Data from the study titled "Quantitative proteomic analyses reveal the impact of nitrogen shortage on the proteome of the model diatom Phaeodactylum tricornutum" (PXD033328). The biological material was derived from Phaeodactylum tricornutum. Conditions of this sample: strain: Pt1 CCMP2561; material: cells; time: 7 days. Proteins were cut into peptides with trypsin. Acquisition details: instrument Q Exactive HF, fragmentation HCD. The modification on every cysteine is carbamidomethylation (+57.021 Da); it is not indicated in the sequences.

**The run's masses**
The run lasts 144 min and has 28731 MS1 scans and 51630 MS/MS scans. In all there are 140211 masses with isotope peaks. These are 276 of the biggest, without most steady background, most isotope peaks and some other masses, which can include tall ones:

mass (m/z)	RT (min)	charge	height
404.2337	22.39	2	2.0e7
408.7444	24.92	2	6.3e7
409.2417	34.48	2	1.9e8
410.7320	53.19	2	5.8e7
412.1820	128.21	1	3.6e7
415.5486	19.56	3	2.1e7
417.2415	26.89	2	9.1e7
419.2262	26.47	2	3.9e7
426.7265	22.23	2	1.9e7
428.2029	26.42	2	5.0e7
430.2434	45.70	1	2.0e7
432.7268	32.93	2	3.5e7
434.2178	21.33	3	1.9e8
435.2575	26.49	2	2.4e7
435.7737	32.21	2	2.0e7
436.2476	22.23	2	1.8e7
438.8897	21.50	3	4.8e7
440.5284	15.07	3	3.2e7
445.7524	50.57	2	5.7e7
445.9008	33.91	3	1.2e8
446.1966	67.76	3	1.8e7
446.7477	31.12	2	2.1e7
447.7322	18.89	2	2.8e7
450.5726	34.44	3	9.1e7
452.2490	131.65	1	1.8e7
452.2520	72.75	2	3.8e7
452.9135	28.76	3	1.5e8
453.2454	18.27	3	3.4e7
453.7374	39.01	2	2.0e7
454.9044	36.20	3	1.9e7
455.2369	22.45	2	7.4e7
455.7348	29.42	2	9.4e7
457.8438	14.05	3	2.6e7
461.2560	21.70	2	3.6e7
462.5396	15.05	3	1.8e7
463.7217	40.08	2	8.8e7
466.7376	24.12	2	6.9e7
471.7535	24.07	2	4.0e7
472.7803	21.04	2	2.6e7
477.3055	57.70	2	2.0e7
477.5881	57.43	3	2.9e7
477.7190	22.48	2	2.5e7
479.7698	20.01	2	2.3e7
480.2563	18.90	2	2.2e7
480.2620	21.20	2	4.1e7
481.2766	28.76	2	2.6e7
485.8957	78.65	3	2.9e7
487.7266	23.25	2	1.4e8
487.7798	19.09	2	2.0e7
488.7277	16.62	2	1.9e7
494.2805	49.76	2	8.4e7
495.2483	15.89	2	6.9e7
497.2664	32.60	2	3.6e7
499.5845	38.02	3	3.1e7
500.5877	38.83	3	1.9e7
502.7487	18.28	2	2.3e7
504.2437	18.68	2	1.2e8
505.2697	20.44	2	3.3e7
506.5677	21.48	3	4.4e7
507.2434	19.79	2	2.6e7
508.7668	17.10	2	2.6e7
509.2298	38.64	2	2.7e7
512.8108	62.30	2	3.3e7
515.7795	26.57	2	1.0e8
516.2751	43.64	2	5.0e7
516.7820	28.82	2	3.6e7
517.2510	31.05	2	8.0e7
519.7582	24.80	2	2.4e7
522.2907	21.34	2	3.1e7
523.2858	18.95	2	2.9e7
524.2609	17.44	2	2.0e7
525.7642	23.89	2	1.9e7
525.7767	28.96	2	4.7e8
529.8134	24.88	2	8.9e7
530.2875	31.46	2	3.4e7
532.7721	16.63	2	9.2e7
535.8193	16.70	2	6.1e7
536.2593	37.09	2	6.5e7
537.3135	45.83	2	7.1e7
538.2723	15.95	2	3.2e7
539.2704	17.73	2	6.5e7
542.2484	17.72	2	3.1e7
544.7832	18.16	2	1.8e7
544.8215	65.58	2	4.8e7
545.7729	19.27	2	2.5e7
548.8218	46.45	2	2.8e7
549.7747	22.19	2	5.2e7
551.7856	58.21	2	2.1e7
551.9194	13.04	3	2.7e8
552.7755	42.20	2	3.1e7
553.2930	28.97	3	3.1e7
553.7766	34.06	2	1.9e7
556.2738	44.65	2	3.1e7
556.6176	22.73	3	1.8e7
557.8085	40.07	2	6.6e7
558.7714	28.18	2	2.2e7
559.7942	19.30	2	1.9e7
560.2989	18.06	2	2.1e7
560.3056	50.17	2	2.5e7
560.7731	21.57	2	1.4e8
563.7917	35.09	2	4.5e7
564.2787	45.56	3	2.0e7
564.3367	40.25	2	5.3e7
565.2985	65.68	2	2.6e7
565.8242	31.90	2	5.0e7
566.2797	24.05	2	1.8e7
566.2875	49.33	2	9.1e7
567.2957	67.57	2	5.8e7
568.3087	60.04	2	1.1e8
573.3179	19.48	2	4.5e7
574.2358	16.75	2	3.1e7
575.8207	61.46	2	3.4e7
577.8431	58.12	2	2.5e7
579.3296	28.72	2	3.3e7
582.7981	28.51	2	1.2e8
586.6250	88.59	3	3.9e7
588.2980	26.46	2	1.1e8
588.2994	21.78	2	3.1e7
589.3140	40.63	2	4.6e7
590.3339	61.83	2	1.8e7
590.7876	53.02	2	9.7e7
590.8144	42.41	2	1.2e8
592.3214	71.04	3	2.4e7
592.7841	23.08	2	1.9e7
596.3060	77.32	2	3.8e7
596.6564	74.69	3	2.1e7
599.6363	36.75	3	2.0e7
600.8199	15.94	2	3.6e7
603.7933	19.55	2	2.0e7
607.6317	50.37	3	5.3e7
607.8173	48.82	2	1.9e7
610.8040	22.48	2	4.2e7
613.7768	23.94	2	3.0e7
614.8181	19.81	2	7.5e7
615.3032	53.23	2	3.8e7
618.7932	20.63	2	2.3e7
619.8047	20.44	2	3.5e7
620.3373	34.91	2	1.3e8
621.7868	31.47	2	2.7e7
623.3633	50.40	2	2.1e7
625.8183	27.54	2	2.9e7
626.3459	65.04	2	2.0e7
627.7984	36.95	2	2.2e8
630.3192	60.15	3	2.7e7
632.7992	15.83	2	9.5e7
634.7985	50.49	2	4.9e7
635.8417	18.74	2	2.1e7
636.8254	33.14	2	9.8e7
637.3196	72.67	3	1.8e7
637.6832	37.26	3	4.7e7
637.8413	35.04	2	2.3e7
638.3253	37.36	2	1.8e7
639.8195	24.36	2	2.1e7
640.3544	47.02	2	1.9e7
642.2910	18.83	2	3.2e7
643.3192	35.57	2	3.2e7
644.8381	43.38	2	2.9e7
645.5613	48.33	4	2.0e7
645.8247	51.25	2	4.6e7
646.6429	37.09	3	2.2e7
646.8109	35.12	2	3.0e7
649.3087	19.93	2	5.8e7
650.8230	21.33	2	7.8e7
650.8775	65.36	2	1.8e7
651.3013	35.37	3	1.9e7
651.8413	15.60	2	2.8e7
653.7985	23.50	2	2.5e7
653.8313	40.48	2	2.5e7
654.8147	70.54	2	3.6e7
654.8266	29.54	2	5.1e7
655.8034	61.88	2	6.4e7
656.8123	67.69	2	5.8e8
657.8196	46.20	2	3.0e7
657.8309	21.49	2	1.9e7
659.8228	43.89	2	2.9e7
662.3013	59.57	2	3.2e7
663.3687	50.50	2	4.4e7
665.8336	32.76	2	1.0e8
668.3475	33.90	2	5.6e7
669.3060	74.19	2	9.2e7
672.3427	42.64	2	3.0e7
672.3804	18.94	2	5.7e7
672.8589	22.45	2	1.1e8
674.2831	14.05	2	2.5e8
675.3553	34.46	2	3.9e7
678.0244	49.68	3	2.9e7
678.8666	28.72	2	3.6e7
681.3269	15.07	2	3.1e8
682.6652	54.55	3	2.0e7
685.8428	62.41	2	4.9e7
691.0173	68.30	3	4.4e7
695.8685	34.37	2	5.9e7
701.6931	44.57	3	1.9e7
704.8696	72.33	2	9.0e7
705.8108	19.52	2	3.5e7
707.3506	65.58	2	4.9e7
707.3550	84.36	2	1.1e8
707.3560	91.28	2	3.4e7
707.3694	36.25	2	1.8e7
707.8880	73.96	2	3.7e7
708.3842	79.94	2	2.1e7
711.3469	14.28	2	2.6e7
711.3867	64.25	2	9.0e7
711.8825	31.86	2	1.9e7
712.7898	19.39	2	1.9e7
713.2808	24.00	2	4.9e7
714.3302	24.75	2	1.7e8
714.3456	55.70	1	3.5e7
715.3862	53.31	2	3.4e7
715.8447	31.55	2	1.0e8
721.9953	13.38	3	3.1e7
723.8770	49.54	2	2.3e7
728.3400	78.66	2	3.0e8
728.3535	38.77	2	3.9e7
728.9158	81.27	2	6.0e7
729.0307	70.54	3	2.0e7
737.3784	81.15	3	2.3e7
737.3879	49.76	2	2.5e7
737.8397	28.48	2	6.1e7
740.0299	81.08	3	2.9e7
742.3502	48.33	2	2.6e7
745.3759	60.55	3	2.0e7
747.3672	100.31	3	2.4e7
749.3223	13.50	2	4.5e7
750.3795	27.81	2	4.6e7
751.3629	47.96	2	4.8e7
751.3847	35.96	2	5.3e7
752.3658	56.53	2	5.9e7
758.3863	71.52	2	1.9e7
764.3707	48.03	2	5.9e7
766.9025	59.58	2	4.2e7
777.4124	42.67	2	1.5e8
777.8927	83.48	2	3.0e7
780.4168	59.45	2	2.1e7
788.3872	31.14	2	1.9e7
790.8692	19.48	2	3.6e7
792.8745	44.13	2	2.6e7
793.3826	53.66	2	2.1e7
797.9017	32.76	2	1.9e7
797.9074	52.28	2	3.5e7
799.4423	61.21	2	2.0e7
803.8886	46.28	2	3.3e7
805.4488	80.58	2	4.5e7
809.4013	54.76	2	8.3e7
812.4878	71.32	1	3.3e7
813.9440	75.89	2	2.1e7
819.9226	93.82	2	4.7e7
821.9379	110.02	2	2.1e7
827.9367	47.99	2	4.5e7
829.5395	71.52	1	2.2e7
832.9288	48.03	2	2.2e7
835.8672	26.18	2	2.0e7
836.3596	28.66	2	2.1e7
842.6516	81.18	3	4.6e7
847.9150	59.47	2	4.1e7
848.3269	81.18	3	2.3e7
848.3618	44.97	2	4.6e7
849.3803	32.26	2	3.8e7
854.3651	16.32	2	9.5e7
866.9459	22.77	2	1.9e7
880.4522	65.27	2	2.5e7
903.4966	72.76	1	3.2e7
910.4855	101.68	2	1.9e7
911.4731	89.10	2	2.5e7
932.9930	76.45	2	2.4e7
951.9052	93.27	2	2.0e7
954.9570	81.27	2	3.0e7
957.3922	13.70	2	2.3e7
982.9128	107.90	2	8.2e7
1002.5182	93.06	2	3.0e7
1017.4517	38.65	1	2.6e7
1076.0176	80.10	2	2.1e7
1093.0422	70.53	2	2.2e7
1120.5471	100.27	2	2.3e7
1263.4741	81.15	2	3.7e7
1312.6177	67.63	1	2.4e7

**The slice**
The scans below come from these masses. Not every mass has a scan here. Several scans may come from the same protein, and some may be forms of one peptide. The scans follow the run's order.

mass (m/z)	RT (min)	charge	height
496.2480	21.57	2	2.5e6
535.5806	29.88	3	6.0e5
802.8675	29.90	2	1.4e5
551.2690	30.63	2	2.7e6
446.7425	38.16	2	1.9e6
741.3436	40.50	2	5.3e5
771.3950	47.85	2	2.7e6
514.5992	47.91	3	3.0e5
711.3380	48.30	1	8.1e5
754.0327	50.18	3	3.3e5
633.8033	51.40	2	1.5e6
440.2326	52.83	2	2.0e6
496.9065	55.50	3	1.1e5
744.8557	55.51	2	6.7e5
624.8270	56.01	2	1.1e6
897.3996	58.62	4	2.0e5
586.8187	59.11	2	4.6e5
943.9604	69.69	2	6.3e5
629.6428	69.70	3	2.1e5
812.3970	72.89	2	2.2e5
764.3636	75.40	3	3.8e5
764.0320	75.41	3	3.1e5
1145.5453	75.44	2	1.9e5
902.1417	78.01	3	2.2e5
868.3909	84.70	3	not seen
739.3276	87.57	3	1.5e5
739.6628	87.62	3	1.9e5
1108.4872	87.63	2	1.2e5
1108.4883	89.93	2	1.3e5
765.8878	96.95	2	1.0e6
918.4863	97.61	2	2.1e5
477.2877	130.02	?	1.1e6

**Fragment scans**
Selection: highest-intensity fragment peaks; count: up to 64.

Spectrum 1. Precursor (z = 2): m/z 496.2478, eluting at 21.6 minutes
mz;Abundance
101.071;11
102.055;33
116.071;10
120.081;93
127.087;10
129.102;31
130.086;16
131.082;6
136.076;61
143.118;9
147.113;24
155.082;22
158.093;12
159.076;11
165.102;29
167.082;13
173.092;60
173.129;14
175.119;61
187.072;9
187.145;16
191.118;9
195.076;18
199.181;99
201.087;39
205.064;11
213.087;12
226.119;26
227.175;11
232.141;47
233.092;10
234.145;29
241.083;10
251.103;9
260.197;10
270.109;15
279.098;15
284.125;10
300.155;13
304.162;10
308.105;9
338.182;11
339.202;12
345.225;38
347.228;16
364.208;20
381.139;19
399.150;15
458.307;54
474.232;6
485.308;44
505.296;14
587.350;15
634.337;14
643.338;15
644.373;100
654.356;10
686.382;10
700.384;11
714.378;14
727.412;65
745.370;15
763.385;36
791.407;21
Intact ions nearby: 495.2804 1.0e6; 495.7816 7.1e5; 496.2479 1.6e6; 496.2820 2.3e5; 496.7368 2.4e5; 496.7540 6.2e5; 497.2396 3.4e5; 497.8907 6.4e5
Best match: AEM[Oxidation]GELLGR (0.99)
Source protein: Glutaredoxin domain-containing protein (PHATRDRAFT_51837, B7FXD7)
Ion assignments:
mz,ion
102.055,immonium E
158.093,y1-NH3
173.092,a2
175.119,y1
201.087,b2
232.141,y2
284.125,b3-CH4SO
300.155,internal GEL
345.225,y3
458.307,y4
587.350,y5
644.373,y6
727.412,y7-CH4SO
791.407,y7
Looks chimeric with: LIEEGTLSK/2 at m/z 495.28, with y1 147.113, b2 227.175, y2 234.145, y3 347.228, y5 505.296, y6 634.337, y7 763.385

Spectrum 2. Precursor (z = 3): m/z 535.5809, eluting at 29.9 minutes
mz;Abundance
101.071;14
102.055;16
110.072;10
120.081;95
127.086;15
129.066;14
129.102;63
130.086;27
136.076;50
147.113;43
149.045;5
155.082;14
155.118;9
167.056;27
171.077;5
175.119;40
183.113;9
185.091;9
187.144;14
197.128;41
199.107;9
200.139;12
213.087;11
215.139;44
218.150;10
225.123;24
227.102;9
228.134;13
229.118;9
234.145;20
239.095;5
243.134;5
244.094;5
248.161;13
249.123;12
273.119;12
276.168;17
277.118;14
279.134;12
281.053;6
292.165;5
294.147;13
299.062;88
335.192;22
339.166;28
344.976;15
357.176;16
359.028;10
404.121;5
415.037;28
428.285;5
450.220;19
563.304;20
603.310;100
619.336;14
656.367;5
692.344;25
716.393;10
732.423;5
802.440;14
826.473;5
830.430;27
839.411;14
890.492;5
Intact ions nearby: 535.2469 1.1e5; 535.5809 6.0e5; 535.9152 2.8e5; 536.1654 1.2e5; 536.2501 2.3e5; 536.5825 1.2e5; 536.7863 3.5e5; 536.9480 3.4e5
Best match: YKCDQAFELDTSK (0.99)
Source protein: pyruvate carboxylase (PYC1, B7GBG1)
Ion assignments:
mz,ion
101.071,immonium Q
102.055,immonium E
120.081,immonium F
129.102,y1-H2O
130.086,y1-NH3
136.076,immonium Y
147.113,y1
234.145,y2
292.165,b2
335.192,y3
404.121,internal CDQ
450.220,y4
563.304,y5
692.344,y6
839.411,y7

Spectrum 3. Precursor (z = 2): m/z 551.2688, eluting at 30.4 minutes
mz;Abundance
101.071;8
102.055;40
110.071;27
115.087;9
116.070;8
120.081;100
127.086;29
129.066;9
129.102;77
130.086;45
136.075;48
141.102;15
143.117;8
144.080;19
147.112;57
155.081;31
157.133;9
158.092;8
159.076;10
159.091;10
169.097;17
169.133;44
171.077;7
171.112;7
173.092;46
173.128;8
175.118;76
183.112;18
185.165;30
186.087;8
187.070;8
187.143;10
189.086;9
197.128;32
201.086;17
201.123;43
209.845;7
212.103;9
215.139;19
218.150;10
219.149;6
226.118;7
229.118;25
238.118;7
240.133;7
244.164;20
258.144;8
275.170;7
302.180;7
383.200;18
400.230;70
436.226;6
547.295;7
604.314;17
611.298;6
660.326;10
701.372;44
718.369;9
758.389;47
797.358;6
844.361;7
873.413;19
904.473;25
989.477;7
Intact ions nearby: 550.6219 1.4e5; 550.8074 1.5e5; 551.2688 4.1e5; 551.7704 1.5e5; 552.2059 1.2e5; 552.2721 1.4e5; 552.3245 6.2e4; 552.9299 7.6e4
Best match: LDDGPGFPGAR (0.99)
Source protein: pyruvate carboxylase (PYC1, B7GBG1)
Ion assignments:
mz,ion
120.081,immonium F
158.092,y1-NH3
175.118,y1
201.123,a2
212.103,internal GPG
226.118,internal PGA
229.118,b2
383.200,y4-NH3
400.230,y4
547.295,y5
604.314,y6
701.372,y7
758.389,y8
873.413,y9

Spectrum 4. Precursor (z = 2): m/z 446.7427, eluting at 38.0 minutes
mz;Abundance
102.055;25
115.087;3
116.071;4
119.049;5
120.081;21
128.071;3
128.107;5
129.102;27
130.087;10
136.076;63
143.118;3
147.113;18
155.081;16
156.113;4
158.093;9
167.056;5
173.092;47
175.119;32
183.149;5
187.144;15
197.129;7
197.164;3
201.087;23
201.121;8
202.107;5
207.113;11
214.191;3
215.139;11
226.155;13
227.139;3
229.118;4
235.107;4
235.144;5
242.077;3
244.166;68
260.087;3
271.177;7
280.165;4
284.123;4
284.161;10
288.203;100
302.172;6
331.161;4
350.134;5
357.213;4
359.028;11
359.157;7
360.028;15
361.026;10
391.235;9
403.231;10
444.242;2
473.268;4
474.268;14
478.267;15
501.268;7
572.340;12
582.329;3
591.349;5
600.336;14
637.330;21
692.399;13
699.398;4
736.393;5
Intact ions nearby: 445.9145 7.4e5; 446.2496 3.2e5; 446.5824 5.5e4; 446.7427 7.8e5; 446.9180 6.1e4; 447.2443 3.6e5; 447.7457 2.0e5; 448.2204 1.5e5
Best match: AETLSFPK (0.99)
Source protein: pyruvate carboxylase (PYC1, B7GBG1)
Ion assignments:
mz,ion
102.055,immonium E
120.081,immonium F
129.102,y1-H2O
130.087,y1-NH3
147.113,y1
173.092,a2
201.087,b2
226.155,y2-H2O
227.139,y2-NH3
244.166,y2
284.123,b3-H2O
284.161,internal TLS-H2O
302.172,internal TLS
391.235,y3
478.267,y4
591.349,y5
692.399,y6
Looks chimeric with: KLDSGVVYADIR/3 at m/z 445.92, with y1 175.119, y2 288.203, b3 357.213, y3 403.231, b4 444.242, y4 474.268, b5 501.268, b6 600.336, y5 637.330

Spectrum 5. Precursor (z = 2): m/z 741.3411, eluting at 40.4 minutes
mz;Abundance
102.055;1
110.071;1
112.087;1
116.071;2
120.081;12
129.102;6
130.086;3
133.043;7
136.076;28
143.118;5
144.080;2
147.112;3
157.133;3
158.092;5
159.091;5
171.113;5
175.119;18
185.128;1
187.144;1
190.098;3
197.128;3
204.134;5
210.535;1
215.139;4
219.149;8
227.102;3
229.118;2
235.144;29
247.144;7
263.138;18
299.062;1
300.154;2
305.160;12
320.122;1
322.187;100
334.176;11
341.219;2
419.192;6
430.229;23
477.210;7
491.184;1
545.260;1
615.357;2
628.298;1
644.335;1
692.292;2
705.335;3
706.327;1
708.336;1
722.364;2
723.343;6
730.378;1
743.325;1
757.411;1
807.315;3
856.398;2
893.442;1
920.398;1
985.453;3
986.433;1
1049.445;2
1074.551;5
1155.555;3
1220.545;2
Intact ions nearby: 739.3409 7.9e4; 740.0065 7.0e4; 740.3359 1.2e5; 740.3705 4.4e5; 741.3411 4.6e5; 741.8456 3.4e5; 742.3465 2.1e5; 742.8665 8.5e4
Best match: YVAVELDM[Oxidation]DPEGK (0.90)
Source protein: Glutaredoxin domain-containing protein (PHATRDRAFT_51837, B7FXD7)
Ion assignments:
mz,ion
102.055,immonium E
129.102,y1-H2O
130.086,y1-NH3
136.076,immonium Y
147.112,y1
204.134,y2
235.144,a2
263.138,b2
300.154,internal AVE
334.176,b3
430.229,y4
545.260,y5
692.292,y6
743.325,y7-CH4SO
807.315,y7
856.398,y8-CH4SO
920.398,y8
985.453,y9-CH4SO
1049.445,y9
1155.555,y11-CH4SO

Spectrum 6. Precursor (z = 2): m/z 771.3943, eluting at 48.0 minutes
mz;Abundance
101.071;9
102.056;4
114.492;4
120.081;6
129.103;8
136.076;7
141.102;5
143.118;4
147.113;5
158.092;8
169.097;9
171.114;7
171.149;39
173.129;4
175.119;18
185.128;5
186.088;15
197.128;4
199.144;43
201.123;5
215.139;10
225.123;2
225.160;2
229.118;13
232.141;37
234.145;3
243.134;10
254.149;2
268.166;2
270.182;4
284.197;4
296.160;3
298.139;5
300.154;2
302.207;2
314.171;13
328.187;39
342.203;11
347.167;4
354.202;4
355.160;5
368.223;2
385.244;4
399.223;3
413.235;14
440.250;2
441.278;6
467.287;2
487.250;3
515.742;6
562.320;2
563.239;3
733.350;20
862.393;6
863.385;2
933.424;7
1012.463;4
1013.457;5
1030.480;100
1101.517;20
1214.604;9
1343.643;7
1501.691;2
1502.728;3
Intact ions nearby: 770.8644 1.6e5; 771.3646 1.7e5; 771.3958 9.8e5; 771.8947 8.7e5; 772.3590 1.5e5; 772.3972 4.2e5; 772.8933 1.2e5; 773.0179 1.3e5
Best match: VVELAPAEGLSEDGR (0.99)
Source protein: pyruvate carboxylase (PYC1, B7GBG1)
Ion assignments:
mz,ion
102.056,immonium E
141.102,internal AP-CO
143.118,internal GL-CO
158.092,y1-NH3
169.097,internal AP
171.114,internal GL
171.149,a2
173.129,internal LS-CO
175.119,y1
185.128,internal LA
199.144,b2
201.123,internal LS
215.139,internal EL-CO
225.123,internal EL-H2O
229.118,internal VE
232.141,y2
243.134,internal EL
296.160,internal ELA-H2O
298.139,internal PAE
300.154,internal EGL
314.171,internal ELA
328.187,b3
342.203,internal VEL
347.167,y3
355.160,internal PAEG
515.742,y10(2+)
563.239,y5
733.350,y7
862.393,y8
933.424,y9
1012.463,y10-H2O
1013.457,y10-NH3
1030.480,y10
1101.517,y11
1214.604,y12
1343.643,y13

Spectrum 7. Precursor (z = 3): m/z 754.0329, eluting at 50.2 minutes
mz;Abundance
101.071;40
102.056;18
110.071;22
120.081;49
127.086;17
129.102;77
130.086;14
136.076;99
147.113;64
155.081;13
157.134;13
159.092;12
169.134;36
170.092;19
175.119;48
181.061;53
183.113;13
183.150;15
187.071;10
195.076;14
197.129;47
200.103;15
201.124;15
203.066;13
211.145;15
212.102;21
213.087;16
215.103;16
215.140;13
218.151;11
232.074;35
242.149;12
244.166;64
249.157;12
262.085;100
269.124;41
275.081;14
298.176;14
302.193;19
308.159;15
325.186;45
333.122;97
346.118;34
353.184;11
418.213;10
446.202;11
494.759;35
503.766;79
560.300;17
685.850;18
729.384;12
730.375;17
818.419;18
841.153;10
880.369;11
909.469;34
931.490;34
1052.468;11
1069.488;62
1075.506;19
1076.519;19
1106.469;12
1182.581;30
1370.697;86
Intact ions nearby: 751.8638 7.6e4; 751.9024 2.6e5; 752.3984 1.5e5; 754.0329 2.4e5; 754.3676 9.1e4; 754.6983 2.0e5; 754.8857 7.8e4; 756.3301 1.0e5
Best match: NM[Oxidation]AIACNVPVVAGSHDAFATAK (0.90)
Source protein: pyruvate carboxylase (PYC1, B7GBG1)
Ion assignments:
mz,ion
110.071,immonium H
120.081,immonium F
129.102,y1-H2O
130.086,y1-NH3
147.113,y1
201.124,y2-NH3
218.151,y2
262.085,b2
269.124,b3-CH4SO
333.122,b3
346.118,internal ACN
353.184,y7-H2O(2+)
418.213,a4
446.202,b4
685.850,y14(2+)
1069.488,b10-NH3
1075.506,y11
1076.519,y11 iso1
1370.697,y14

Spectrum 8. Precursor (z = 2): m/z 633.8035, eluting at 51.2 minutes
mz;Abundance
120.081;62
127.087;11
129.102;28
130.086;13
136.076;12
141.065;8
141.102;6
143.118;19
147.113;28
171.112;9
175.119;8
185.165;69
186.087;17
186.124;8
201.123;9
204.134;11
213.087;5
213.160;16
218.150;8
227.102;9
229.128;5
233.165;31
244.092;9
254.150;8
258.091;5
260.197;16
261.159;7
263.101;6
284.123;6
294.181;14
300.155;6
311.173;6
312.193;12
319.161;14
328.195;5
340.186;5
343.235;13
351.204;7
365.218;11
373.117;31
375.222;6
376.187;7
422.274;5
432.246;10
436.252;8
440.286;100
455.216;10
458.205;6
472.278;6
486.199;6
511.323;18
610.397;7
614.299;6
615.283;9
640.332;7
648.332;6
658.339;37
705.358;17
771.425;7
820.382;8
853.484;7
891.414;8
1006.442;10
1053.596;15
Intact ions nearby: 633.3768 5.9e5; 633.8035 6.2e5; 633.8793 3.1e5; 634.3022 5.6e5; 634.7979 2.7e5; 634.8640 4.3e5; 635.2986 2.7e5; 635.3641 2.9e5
Best match: IFDADGPDAFAK (0.99)
Source protein: pyruvate carboxylase (PYC1, B7GBG1)
Ion assignments:
mz,ion
120.081,immonium F
129.102,y1-H2O
130.086,y1-NH3
147.113,y1
201.123,y2-NH3
218.150,y2
233.165,a2
244.092,internal ADG
261.159,b2
284.123,internal PDA
365.218,y3
376.187,b3
436.252,y4
648.332,y6
705.358,y7
820.382,y8
891.414,y9
1006.442,y10
Looks chimeric with: LVGDASLVAPPVK/2 at m/z 633.38, with b2 213.160, y3 343.235, y4 440.286, y5 511.323, y11 1053.596

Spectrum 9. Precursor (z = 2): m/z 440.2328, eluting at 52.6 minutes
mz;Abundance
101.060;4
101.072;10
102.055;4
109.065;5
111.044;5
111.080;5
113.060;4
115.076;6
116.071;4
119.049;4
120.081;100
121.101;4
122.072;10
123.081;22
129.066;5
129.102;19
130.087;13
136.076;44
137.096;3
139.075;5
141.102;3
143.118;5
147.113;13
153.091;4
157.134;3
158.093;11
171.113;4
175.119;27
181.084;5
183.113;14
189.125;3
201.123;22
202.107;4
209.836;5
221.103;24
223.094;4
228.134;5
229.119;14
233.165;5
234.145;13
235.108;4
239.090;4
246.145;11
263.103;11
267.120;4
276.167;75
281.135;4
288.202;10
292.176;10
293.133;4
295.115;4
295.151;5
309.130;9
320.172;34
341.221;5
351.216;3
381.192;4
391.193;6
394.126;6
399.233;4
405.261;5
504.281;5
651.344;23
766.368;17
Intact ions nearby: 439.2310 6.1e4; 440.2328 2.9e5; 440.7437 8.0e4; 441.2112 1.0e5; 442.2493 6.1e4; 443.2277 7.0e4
Best match: LDFLDTR (0.99)
Source protein: pyruvate carboxylase (PYC1, B7GBG1)
Ion assignments:
mz,ion
120.081,immonium F
158.093,y1-NH3
175.119,y1
201.123,a2
229.119,b2
235.108,internal DF-CO
263.103,internal DF
276.167,y2
391.193,y3
504.281,y4
651.344,y5
766.368,y6

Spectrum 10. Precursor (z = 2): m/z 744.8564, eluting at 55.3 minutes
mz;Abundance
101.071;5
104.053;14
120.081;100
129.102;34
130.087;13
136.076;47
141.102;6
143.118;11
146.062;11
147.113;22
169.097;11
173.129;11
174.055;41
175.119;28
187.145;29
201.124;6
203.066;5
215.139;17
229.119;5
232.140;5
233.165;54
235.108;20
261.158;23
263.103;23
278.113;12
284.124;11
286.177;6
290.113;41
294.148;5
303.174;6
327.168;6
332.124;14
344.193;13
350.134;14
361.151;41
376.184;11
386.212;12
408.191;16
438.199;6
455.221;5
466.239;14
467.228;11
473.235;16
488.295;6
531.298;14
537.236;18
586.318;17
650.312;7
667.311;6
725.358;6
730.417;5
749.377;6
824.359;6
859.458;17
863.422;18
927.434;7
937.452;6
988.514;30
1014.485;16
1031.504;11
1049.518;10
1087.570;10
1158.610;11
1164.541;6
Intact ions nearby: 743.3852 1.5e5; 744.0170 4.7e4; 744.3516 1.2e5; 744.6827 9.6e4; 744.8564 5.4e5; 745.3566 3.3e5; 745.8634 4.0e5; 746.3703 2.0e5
Best match: IFDSVNYIENM[Oxidation]K (0.99)
Source protein: pyruvate carboxylase (PYC1, B7GBG1)
Ion assignments:
mz,ion
104.053,immonium M
120.081,immonium F
129.102,y1-H2O
130.087,y1-NH3
136.076,immonium Y
147.113,y1
233.165,a2
261.158,b2
294.148,y2
332.124,internal FDS-H2O
344.193,y3-CH4SO
350.134,internal FDS
376.184,b3
408.191,y3
473.235,y4-CH4SO
537.236,y4
586.318,y5-CH4SO
650.312,y5
863.422,y7-CH4SO
927.434,y7
1049.518,y9-CH4SO

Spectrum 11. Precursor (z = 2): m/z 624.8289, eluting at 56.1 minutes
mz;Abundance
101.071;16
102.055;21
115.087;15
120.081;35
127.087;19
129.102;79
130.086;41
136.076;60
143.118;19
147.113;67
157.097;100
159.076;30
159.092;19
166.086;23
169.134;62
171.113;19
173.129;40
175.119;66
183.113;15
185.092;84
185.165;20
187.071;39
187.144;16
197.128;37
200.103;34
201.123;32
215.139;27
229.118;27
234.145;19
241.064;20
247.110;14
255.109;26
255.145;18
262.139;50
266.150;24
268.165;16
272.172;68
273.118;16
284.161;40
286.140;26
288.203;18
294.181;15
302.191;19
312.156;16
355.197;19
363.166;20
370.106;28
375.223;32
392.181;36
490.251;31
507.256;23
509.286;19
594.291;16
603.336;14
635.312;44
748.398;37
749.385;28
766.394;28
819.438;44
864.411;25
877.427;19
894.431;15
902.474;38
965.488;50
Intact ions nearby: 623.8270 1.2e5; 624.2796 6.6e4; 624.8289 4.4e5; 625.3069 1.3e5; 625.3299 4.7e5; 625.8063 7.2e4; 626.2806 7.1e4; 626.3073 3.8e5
Best match: SPVAQYLDIDK (0.99)
Source protein: pyruvate carboxylase (PYC1, B7GBG1)
Ion assignments:
mz,ion
101.071,immonium Q
129.102,y1-H2O
130.086,y1-NH3
136.076,immonium Y
147.113,y1
157.097,a2
185.092,b2
262.139,y2
266.150,b3-H2O
268.165,internal PVA
284.161,b3
355.197,b4
363.166,internal AQY
375.223,y3
392.181,internal YLD
490.251,y4
603.336,y5
766.394,y6
877.427,y7-NH3
965.488,y8

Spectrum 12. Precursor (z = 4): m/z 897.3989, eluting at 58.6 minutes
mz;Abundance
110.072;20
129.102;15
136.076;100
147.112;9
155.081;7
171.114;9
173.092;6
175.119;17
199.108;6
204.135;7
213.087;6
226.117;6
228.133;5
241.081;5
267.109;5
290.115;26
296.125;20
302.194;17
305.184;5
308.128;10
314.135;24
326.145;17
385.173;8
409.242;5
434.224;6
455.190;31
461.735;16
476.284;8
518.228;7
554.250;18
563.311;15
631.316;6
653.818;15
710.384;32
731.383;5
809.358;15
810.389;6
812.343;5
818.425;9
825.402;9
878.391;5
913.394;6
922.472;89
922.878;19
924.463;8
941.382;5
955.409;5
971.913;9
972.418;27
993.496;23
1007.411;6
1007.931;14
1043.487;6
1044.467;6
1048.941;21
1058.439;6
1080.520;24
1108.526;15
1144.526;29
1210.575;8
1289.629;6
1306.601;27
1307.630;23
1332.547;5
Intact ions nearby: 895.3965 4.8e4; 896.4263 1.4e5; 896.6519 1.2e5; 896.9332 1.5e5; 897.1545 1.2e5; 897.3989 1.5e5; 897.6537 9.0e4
Best match: no confident match

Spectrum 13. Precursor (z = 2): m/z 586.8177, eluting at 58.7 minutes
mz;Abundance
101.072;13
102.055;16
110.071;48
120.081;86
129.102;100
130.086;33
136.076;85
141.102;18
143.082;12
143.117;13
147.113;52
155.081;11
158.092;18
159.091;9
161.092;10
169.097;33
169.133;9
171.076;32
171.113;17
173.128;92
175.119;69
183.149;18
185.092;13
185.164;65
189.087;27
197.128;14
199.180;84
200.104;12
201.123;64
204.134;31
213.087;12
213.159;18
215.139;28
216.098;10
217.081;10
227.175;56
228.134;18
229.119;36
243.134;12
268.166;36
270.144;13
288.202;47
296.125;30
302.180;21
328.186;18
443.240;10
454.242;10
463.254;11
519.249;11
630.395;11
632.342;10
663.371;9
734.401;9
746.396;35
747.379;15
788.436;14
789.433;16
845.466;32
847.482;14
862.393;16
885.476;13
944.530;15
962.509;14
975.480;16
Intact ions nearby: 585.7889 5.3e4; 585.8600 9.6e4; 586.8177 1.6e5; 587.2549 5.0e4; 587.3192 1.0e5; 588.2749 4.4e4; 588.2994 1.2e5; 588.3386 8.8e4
Best match: TSVPAVWIDGK (0.90)
Source protein: Glutaredoxin domain-containing protein (PHATRDRAFT_51837, B7FXD7)
Ion assignments:
mz,ion
129.102,y1-H2O
130.086,y1-NH3
147.113,y1
159.091,immonium W
161.092,a2
171.076,b2-H2O
189.087,b2
204.134,y2
270.144,b3-H2O
443.240,y8(2+)
788.436,y7
885.476,y8

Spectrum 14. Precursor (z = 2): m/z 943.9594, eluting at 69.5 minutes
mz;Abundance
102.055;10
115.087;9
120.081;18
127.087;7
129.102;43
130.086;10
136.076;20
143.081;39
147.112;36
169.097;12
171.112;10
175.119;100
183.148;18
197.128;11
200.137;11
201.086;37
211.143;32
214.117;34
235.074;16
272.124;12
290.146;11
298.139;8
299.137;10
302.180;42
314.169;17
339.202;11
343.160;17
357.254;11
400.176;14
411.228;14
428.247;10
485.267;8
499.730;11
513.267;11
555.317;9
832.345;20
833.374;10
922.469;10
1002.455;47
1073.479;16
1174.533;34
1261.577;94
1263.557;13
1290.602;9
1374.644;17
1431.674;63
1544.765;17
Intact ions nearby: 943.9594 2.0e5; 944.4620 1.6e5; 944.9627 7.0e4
Best match: AAAELGISTAGIYSYEDR (0.99)
Source protein: pyruvate carboxylase (PYC1, B7GBG1)
Ion assignments:
mz,ion
102.055,immonium E
115.087,a2
136.076,immonium Y
143.081,b2
171.112,internal LG
175.119,y1
201.086,internal AE
214.117,b3
272.124,internal AAE
290.146,y2
314.169,internal AEL
343.160,b4
513.267,b6
832.345,y6
1002.455,y8
1073.479,y9
1174.533,y10
1261.577,y11
1374.644,y12
1431.674,y13
1544.765,y14

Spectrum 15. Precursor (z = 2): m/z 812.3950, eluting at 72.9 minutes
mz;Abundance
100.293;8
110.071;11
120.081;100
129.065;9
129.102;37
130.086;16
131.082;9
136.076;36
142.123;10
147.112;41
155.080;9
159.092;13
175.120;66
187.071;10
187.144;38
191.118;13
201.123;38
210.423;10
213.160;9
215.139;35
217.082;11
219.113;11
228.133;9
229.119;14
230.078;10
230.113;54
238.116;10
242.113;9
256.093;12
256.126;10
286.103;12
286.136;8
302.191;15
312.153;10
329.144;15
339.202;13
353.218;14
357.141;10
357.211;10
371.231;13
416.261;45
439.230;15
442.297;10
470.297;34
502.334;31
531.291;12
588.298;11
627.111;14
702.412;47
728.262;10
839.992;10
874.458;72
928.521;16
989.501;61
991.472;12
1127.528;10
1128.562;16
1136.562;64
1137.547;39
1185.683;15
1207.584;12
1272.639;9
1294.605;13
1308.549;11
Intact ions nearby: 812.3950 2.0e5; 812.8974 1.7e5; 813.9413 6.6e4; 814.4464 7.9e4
Best match: LTDSAFDGDAETLLR (0.99)
Source protein: Vacuolar protein-sorting-associated protein 36 (PTTT1_LOCUS47104, A0A8J9SVP3)
Ion assignments:
mz,ion
120.081,immonium F
175.120,y1
187.144,a2
215.139,b2
312.153,b3-H2O
502.334,y4
702.412,y6
874.458,y8
989.501,y9
1136.562,y10
1207.584,y11
1294.605,y12

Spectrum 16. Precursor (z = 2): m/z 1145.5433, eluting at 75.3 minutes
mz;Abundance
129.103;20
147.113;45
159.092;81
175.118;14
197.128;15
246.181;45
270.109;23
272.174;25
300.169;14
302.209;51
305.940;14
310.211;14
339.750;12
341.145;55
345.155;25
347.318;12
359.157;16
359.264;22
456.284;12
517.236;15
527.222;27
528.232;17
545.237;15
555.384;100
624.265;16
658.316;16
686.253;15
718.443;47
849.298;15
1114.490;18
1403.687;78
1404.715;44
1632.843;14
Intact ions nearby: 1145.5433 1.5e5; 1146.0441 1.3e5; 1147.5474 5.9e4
Best match: EASAWINDPANQCDYPVIVK (0.90)
Source protein: pyruvate carboxylase (PYC1, B7GBG1)
Ion assignments:
mz,ion
129.103,y1-H2O
147.113,y1
159.092,immonium W
197.128,internal PV
246.181,y2
270.109,b3-H2O
272.174,internal WI-CO
300.169,internal WI
310.211,internal PVI
341.145,b4-H2O
345.155,internal SAW
359.157,b4
359.264,y3
517.236,a5
527.222,b5-H2O
545.237,b5
555.384,y5
658.316,b6
686.253,internal PANQCD
718.443,y6
1403.687,y12

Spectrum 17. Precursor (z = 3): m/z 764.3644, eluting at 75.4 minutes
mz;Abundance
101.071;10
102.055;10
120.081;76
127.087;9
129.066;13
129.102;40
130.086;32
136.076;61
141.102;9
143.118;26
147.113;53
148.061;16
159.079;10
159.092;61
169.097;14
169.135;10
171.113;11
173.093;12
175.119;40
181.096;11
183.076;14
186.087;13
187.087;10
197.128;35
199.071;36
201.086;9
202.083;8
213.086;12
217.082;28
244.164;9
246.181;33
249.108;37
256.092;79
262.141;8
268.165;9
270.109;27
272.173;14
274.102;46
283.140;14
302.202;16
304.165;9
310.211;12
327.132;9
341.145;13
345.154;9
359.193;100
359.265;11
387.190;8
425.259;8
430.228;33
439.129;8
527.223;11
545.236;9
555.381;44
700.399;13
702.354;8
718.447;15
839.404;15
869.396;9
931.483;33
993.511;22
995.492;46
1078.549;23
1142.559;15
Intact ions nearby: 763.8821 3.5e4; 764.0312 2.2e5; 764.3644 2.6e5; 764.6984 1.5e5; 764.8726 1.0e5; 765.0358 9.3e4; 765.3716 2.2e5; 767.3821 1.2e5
Best match: EASAWINDPANQCDYPVIVK picked at isotope +1 (0.85) or EASAWIN[Deamidated]DPANQCDYPVIVK (0.05)
The 1 Da shift has two readings: isotope or deamidation.
Source protein: pyruvate carboxylase (PYC1, B7GBG1)
Ion assignments for the leading candidate:
mz,ion
101.071,immonium Q
102.055,a1
129.102,y1-H2O
130.086,y1-NH3
136.076,immonium Y
147.113,y1
159.092,immonium W
173.093,a2
183.076,b2-H2O
201.086,b2
246.181,y2
270.109,b3-H2O
283.140,internal PAN
310.211,internal PVI
327.132,internal NDP
341.145,b4-H2O
345.154,internal SAW
359.265,y3
439.129,internal CDY
527.223,b5-H2O
545.236,b5
555.381,y5
702.354,y12(2+)
718.447,y6
993.511,y8

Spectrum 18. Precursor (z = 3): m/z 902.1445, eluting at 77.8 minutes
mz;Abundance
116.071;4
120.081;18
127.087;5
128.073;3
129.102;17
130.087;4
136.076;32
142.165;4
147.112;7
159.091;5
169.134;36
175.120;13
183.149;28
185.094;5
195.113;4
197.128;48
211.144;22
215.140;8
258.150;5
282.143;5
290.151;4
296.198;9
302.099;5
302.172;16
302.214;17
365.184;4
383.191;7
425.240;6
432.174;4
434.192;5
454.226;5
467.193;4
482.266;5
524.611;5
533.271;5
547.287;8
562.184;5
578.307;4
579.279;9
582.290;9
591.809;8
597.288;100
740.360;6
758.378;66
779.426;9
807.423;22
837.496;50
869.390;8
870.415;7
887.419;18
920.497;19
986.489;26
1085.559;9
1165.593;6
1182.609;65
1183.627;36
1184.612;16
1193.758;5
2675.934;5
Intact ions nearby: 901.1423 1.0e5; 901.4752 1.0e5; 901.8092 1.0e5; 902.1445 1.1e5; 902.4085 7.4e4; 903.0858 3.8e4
Best match: ELGATGAPPSTVDPIIPVVEPNSGQQK picked at isotope +3 (0.90)
Source protein: pyruvate carboxylase (PYC1, B7GBG1)
Ion assignments:
mz,ion
129.102,y1-H2O
130.087,y1-NH3
147.112,y1
215.140,a2
282.143,b3-H2O
296.198,internal PVV
383.191,internal PPST
425.240,internal VDPI
454.226,b5-H2O
547.287,y5
582.290,b7-H2O
591.809,y11(2+)
597.288,internal PPSTVD
758.378,y7
887.419,y8
986.489,y9
1085.559,y10
1165.593,y11-NH3
1182.609,y11

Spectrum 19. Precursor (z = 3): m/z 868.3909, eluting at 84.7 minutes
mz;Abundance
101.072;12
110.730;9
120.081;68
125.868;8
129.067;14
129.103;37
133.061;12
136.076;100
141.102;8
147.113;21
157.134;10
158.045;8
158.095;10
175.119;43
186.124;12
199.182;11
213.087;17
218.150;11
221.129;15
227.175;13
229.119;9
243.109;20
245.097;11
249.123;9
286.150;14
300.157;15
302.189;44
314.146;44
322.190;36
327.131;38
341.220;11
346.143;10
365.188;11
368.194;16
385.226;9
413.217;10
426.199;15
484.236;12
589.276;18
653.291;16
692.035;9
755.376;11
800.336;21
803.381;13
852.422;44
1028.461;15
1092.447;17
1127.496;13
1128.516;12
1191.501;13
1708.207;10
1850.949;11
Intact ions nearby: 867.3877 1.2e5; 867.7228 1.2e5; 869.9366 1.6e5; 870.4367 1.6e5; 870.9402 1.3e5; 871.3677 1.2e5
Best match: GANAVGYTSYPDNVVYEFCQM[Oxidation]AK picked at isotope +3 (0.90)
Source protein: pyruvate carboxylase (PYC1, B7GBG1)
Ion assignments:
mz,ion
101.072,a2
120.081,immonium F
129.067,b2
129.103,y1-H2O
136.076,immonium Y
147.113,y1
218.150,y2
243.109,b3
286.150,a4
314.146,b4
327.131,internal PDN
365.188,y3
413.217,b5
426.199,internal PDNV
589.276,y5-CH4SO
800.336,y6
803.381,b9-H2O
1092.447,y8
1191.501,y9

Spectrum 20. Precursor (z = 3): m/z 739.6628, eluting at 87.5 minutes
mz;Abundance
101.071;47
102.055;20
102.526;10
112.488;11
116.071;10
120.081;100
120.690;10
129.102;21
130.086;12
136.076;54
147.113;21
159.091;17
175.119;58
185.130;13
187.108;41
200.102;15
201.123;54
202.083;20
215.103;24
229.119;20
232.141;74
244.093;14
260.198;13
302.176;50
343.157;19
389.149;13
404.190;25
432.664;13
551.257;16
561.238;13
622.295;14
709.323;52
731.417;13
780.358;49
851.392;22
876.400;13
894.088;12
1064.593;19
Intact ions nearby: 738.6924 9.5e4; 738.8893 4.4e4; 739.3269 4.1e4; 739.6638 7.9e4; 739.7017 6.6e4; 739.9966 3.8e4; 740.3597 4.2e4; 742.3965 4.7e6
Best match: DLNAM[Oxidation]FQQASNEAASAFGDGR picked at isotope +1 (0.98)
Source protein: pyruvate carboxylase (PYC1, B7GBG1)
Ion assignments:
mz,ion
101.071,immonium Q
102.055,immonium E
120.081,immonium F
175.119,y1
200.102,internal QA
201.123,a2
202.083,internal SN
229.119,b2
232.141,y2
244.093,internal NE
343.157,b3
404.190,y4
551.257,y5
561.238,b5
622.295,y6
709.323,y7
780.358,y8
851.392,y9

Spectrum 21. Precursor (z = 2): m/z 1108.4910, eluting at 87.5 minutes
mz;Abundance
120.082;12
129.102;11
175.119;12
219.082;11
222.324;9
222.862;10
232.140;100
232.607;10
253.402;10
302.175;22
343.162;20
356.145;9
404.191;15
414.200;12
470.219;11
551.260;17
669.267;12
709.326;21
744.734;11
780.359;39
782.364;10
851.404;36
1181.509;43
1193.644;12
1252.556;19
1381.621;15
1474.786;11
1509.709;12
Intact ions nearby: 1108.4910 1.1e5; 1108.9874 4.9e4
Best match: DLNAM[Oxidation]FQQASNEAASAFGDGR (0.99)
Source protein: pyruvate carboxylase (PYC1, B7GBG1)
Ion assignments:
mz,ion
120.082,immonium F
175.119,y1
219.082,internal AM[Oxidation]
232.140,y2
343.162,b3
404.191,y4
414.200,b4
551.260,y5
709.326,y7
780.359,y8
851.404,y9
1181.509,y12
1252.556,y13

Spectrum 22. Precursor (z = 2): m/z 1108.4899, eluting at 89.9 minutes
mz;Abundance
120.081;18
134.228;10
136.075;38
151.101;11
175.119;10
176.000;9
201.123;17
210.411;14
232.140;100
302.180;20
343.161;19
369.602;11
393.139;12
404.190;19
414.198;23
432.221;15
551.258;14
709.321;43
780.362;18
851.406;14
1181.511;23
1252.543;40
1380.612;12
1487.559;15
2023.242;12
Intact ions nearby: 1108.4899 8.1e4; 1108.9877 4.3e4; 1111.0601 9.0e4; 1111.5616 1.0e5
The same precursor as scan 21, but 2 min later. Shared peaks include scan 21's y2, y4, y5, y7, y8, y9, y12 and y13.
Best match: DLNAM[Oxidation]FQQASNEAASAFGDGR (0.99)
Source protein: pyruvate carboxylase (PYC1, B7GBG1)
Ion assignments:
mz,ion
120.081,immonium F
175.119,y1
201.123,a2
232.140,y2
343.161,b3
404.190,y4
414.198,b4
551.258,y5
709.321,y7
780.362,y8
851.406,y9
1181.511,y12
1252.543,y13
1380.612,y14

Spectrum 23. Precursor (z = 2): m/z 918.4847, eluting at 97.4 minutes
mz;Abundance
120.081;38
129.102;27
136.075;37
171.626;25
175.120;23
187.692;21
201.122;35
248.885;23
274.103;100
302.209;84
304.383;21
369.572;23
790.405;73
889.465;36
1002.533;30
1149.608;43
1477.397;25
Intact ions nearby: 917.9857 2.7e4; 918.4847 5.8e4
Best match: VTGDLAQFLVANDLTEK picked at isotope +2 (0.90)
Source protein: pyruvate carboxylase (PYC1, B7GBG1)
Ion assignments:
mz,ion
120.081,immonium F
129.102,y1-H2O
201.122,b2
274.103,internal TGD
790.405,y7
889.465,y8
1002.533,y9
1149.608,y10

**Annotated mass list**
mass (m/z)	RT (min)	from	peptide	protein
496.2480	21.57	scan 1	AEM[Oxidation]GELLGR	Glutaredoxin domain-containing protein (B7FXD7)
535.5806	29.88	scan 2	YKCDQAFELDTSK	PYC1
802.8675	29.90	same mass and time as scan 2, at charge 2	YKCDQAFELDTSK	PYC1
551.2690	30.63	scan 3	LDDGPGFPGAR	PYC1
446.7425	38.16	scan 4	AETLSFPK	PYC1
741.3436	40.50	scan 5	YVAVELDM[Oxidation]DPEGK	Glutaredoxin domain-containing protein (B7FXD7)
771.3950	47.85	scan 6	VVELAPAEGLSEDGR	PYC1
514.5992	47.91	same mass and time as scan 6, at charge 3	VVELAPAEGLSEDGR	PYC1
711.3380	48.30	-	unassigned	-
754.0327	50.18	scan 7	NM[Oxidation]AIACNVPVVAGSHDAFATAK	PYC1
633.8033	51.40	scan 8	IFDADGPDAFAK	PYC1
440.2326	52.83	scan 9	LDFLDTR	PYC1
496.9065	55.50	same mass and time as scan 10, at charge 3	IFDSVNYIENM[Oxidation]K	PYC1
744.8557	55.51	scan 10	IFDSVNYIENM[Oxidation]K	PYC1
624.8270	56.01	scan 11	SPVAQYLDIDK	PYC1
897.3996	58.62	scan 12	unassigned	-
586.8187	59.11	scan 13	TSVPAVWIDGK	Glutaredoxin domain-containing protein (B7FXD7)
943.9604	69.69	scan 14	AAAELGISTAGIYSYEDR	PYC1
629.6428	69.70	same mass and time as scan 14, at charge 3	AAAELGISTAGIYSYEDR	PYC1
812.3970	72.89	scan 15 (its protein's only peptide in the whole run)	LTDSAFDGDAETLLR	Vacuolar protein-sorting-associated protein 36 (A0A8J9SVP3) (rests on one peptide)
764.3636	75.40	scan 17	EASAWINDPANQCDYPVIVK picked at isotope +1	PYC1
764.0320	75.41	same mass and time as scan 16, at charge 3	EASAWINDPANQCDYPVIVK	PYC1
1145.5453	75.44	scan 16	EASAWINDPANQCDYPVIVK	PYC1
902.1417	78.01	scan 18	ELGATGAPPSTVDPIIPVVEPNSGQQK picked at isotope +3	PYC1
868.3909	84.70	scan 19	GANAVGYTSYPDNVVYEFCQM[Oxidation]AK picked at isotope +3	PYC1
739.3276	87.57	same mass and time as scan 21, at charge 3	DLNAM[Oxidation]FQQASNEAASAFGDGR	PYC1
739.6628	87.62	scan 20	DLNAM[Oxidation]FQQASNEAASAFGDGR picked at isotope +1	PYC1
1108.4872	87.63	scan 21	DLNAM[Oxidation]FQQASNEAASAFGDGR	PYC1
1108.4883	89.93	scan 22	DLNAM[Oxidation]FQQASNEAASAFGDGR	PYC1
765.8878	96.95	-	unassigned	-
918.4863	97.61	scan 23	VTGDLAQFLVANDLTEK picked at isotope +2	PYC1
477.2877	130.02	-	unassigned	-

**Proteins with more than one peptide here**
- Scans 1, 5 and 13: 3 peptides of Glutaredoxin domain-containing protein (PHATRDRAFT_51837, B7FXD7). These scans cover residues 32-44 and 48-67 of its 72 residues.
- Scans 2, 3, 4, 6, 7, 8, 9, 10, 11, 14, 16, 17, 18, 19, 20, 21, 22 and 23: 15 peptides of pyruvate carboxylase (PYC1, B7GBG1). These scans cover residues 108-125, 131-154, 210-251, 269-289, 331-345, 465-475, 573-599, 606-617, 707-729, 738-749, 973-989, 995-1002 and 1102-1108 of its 1252 residues.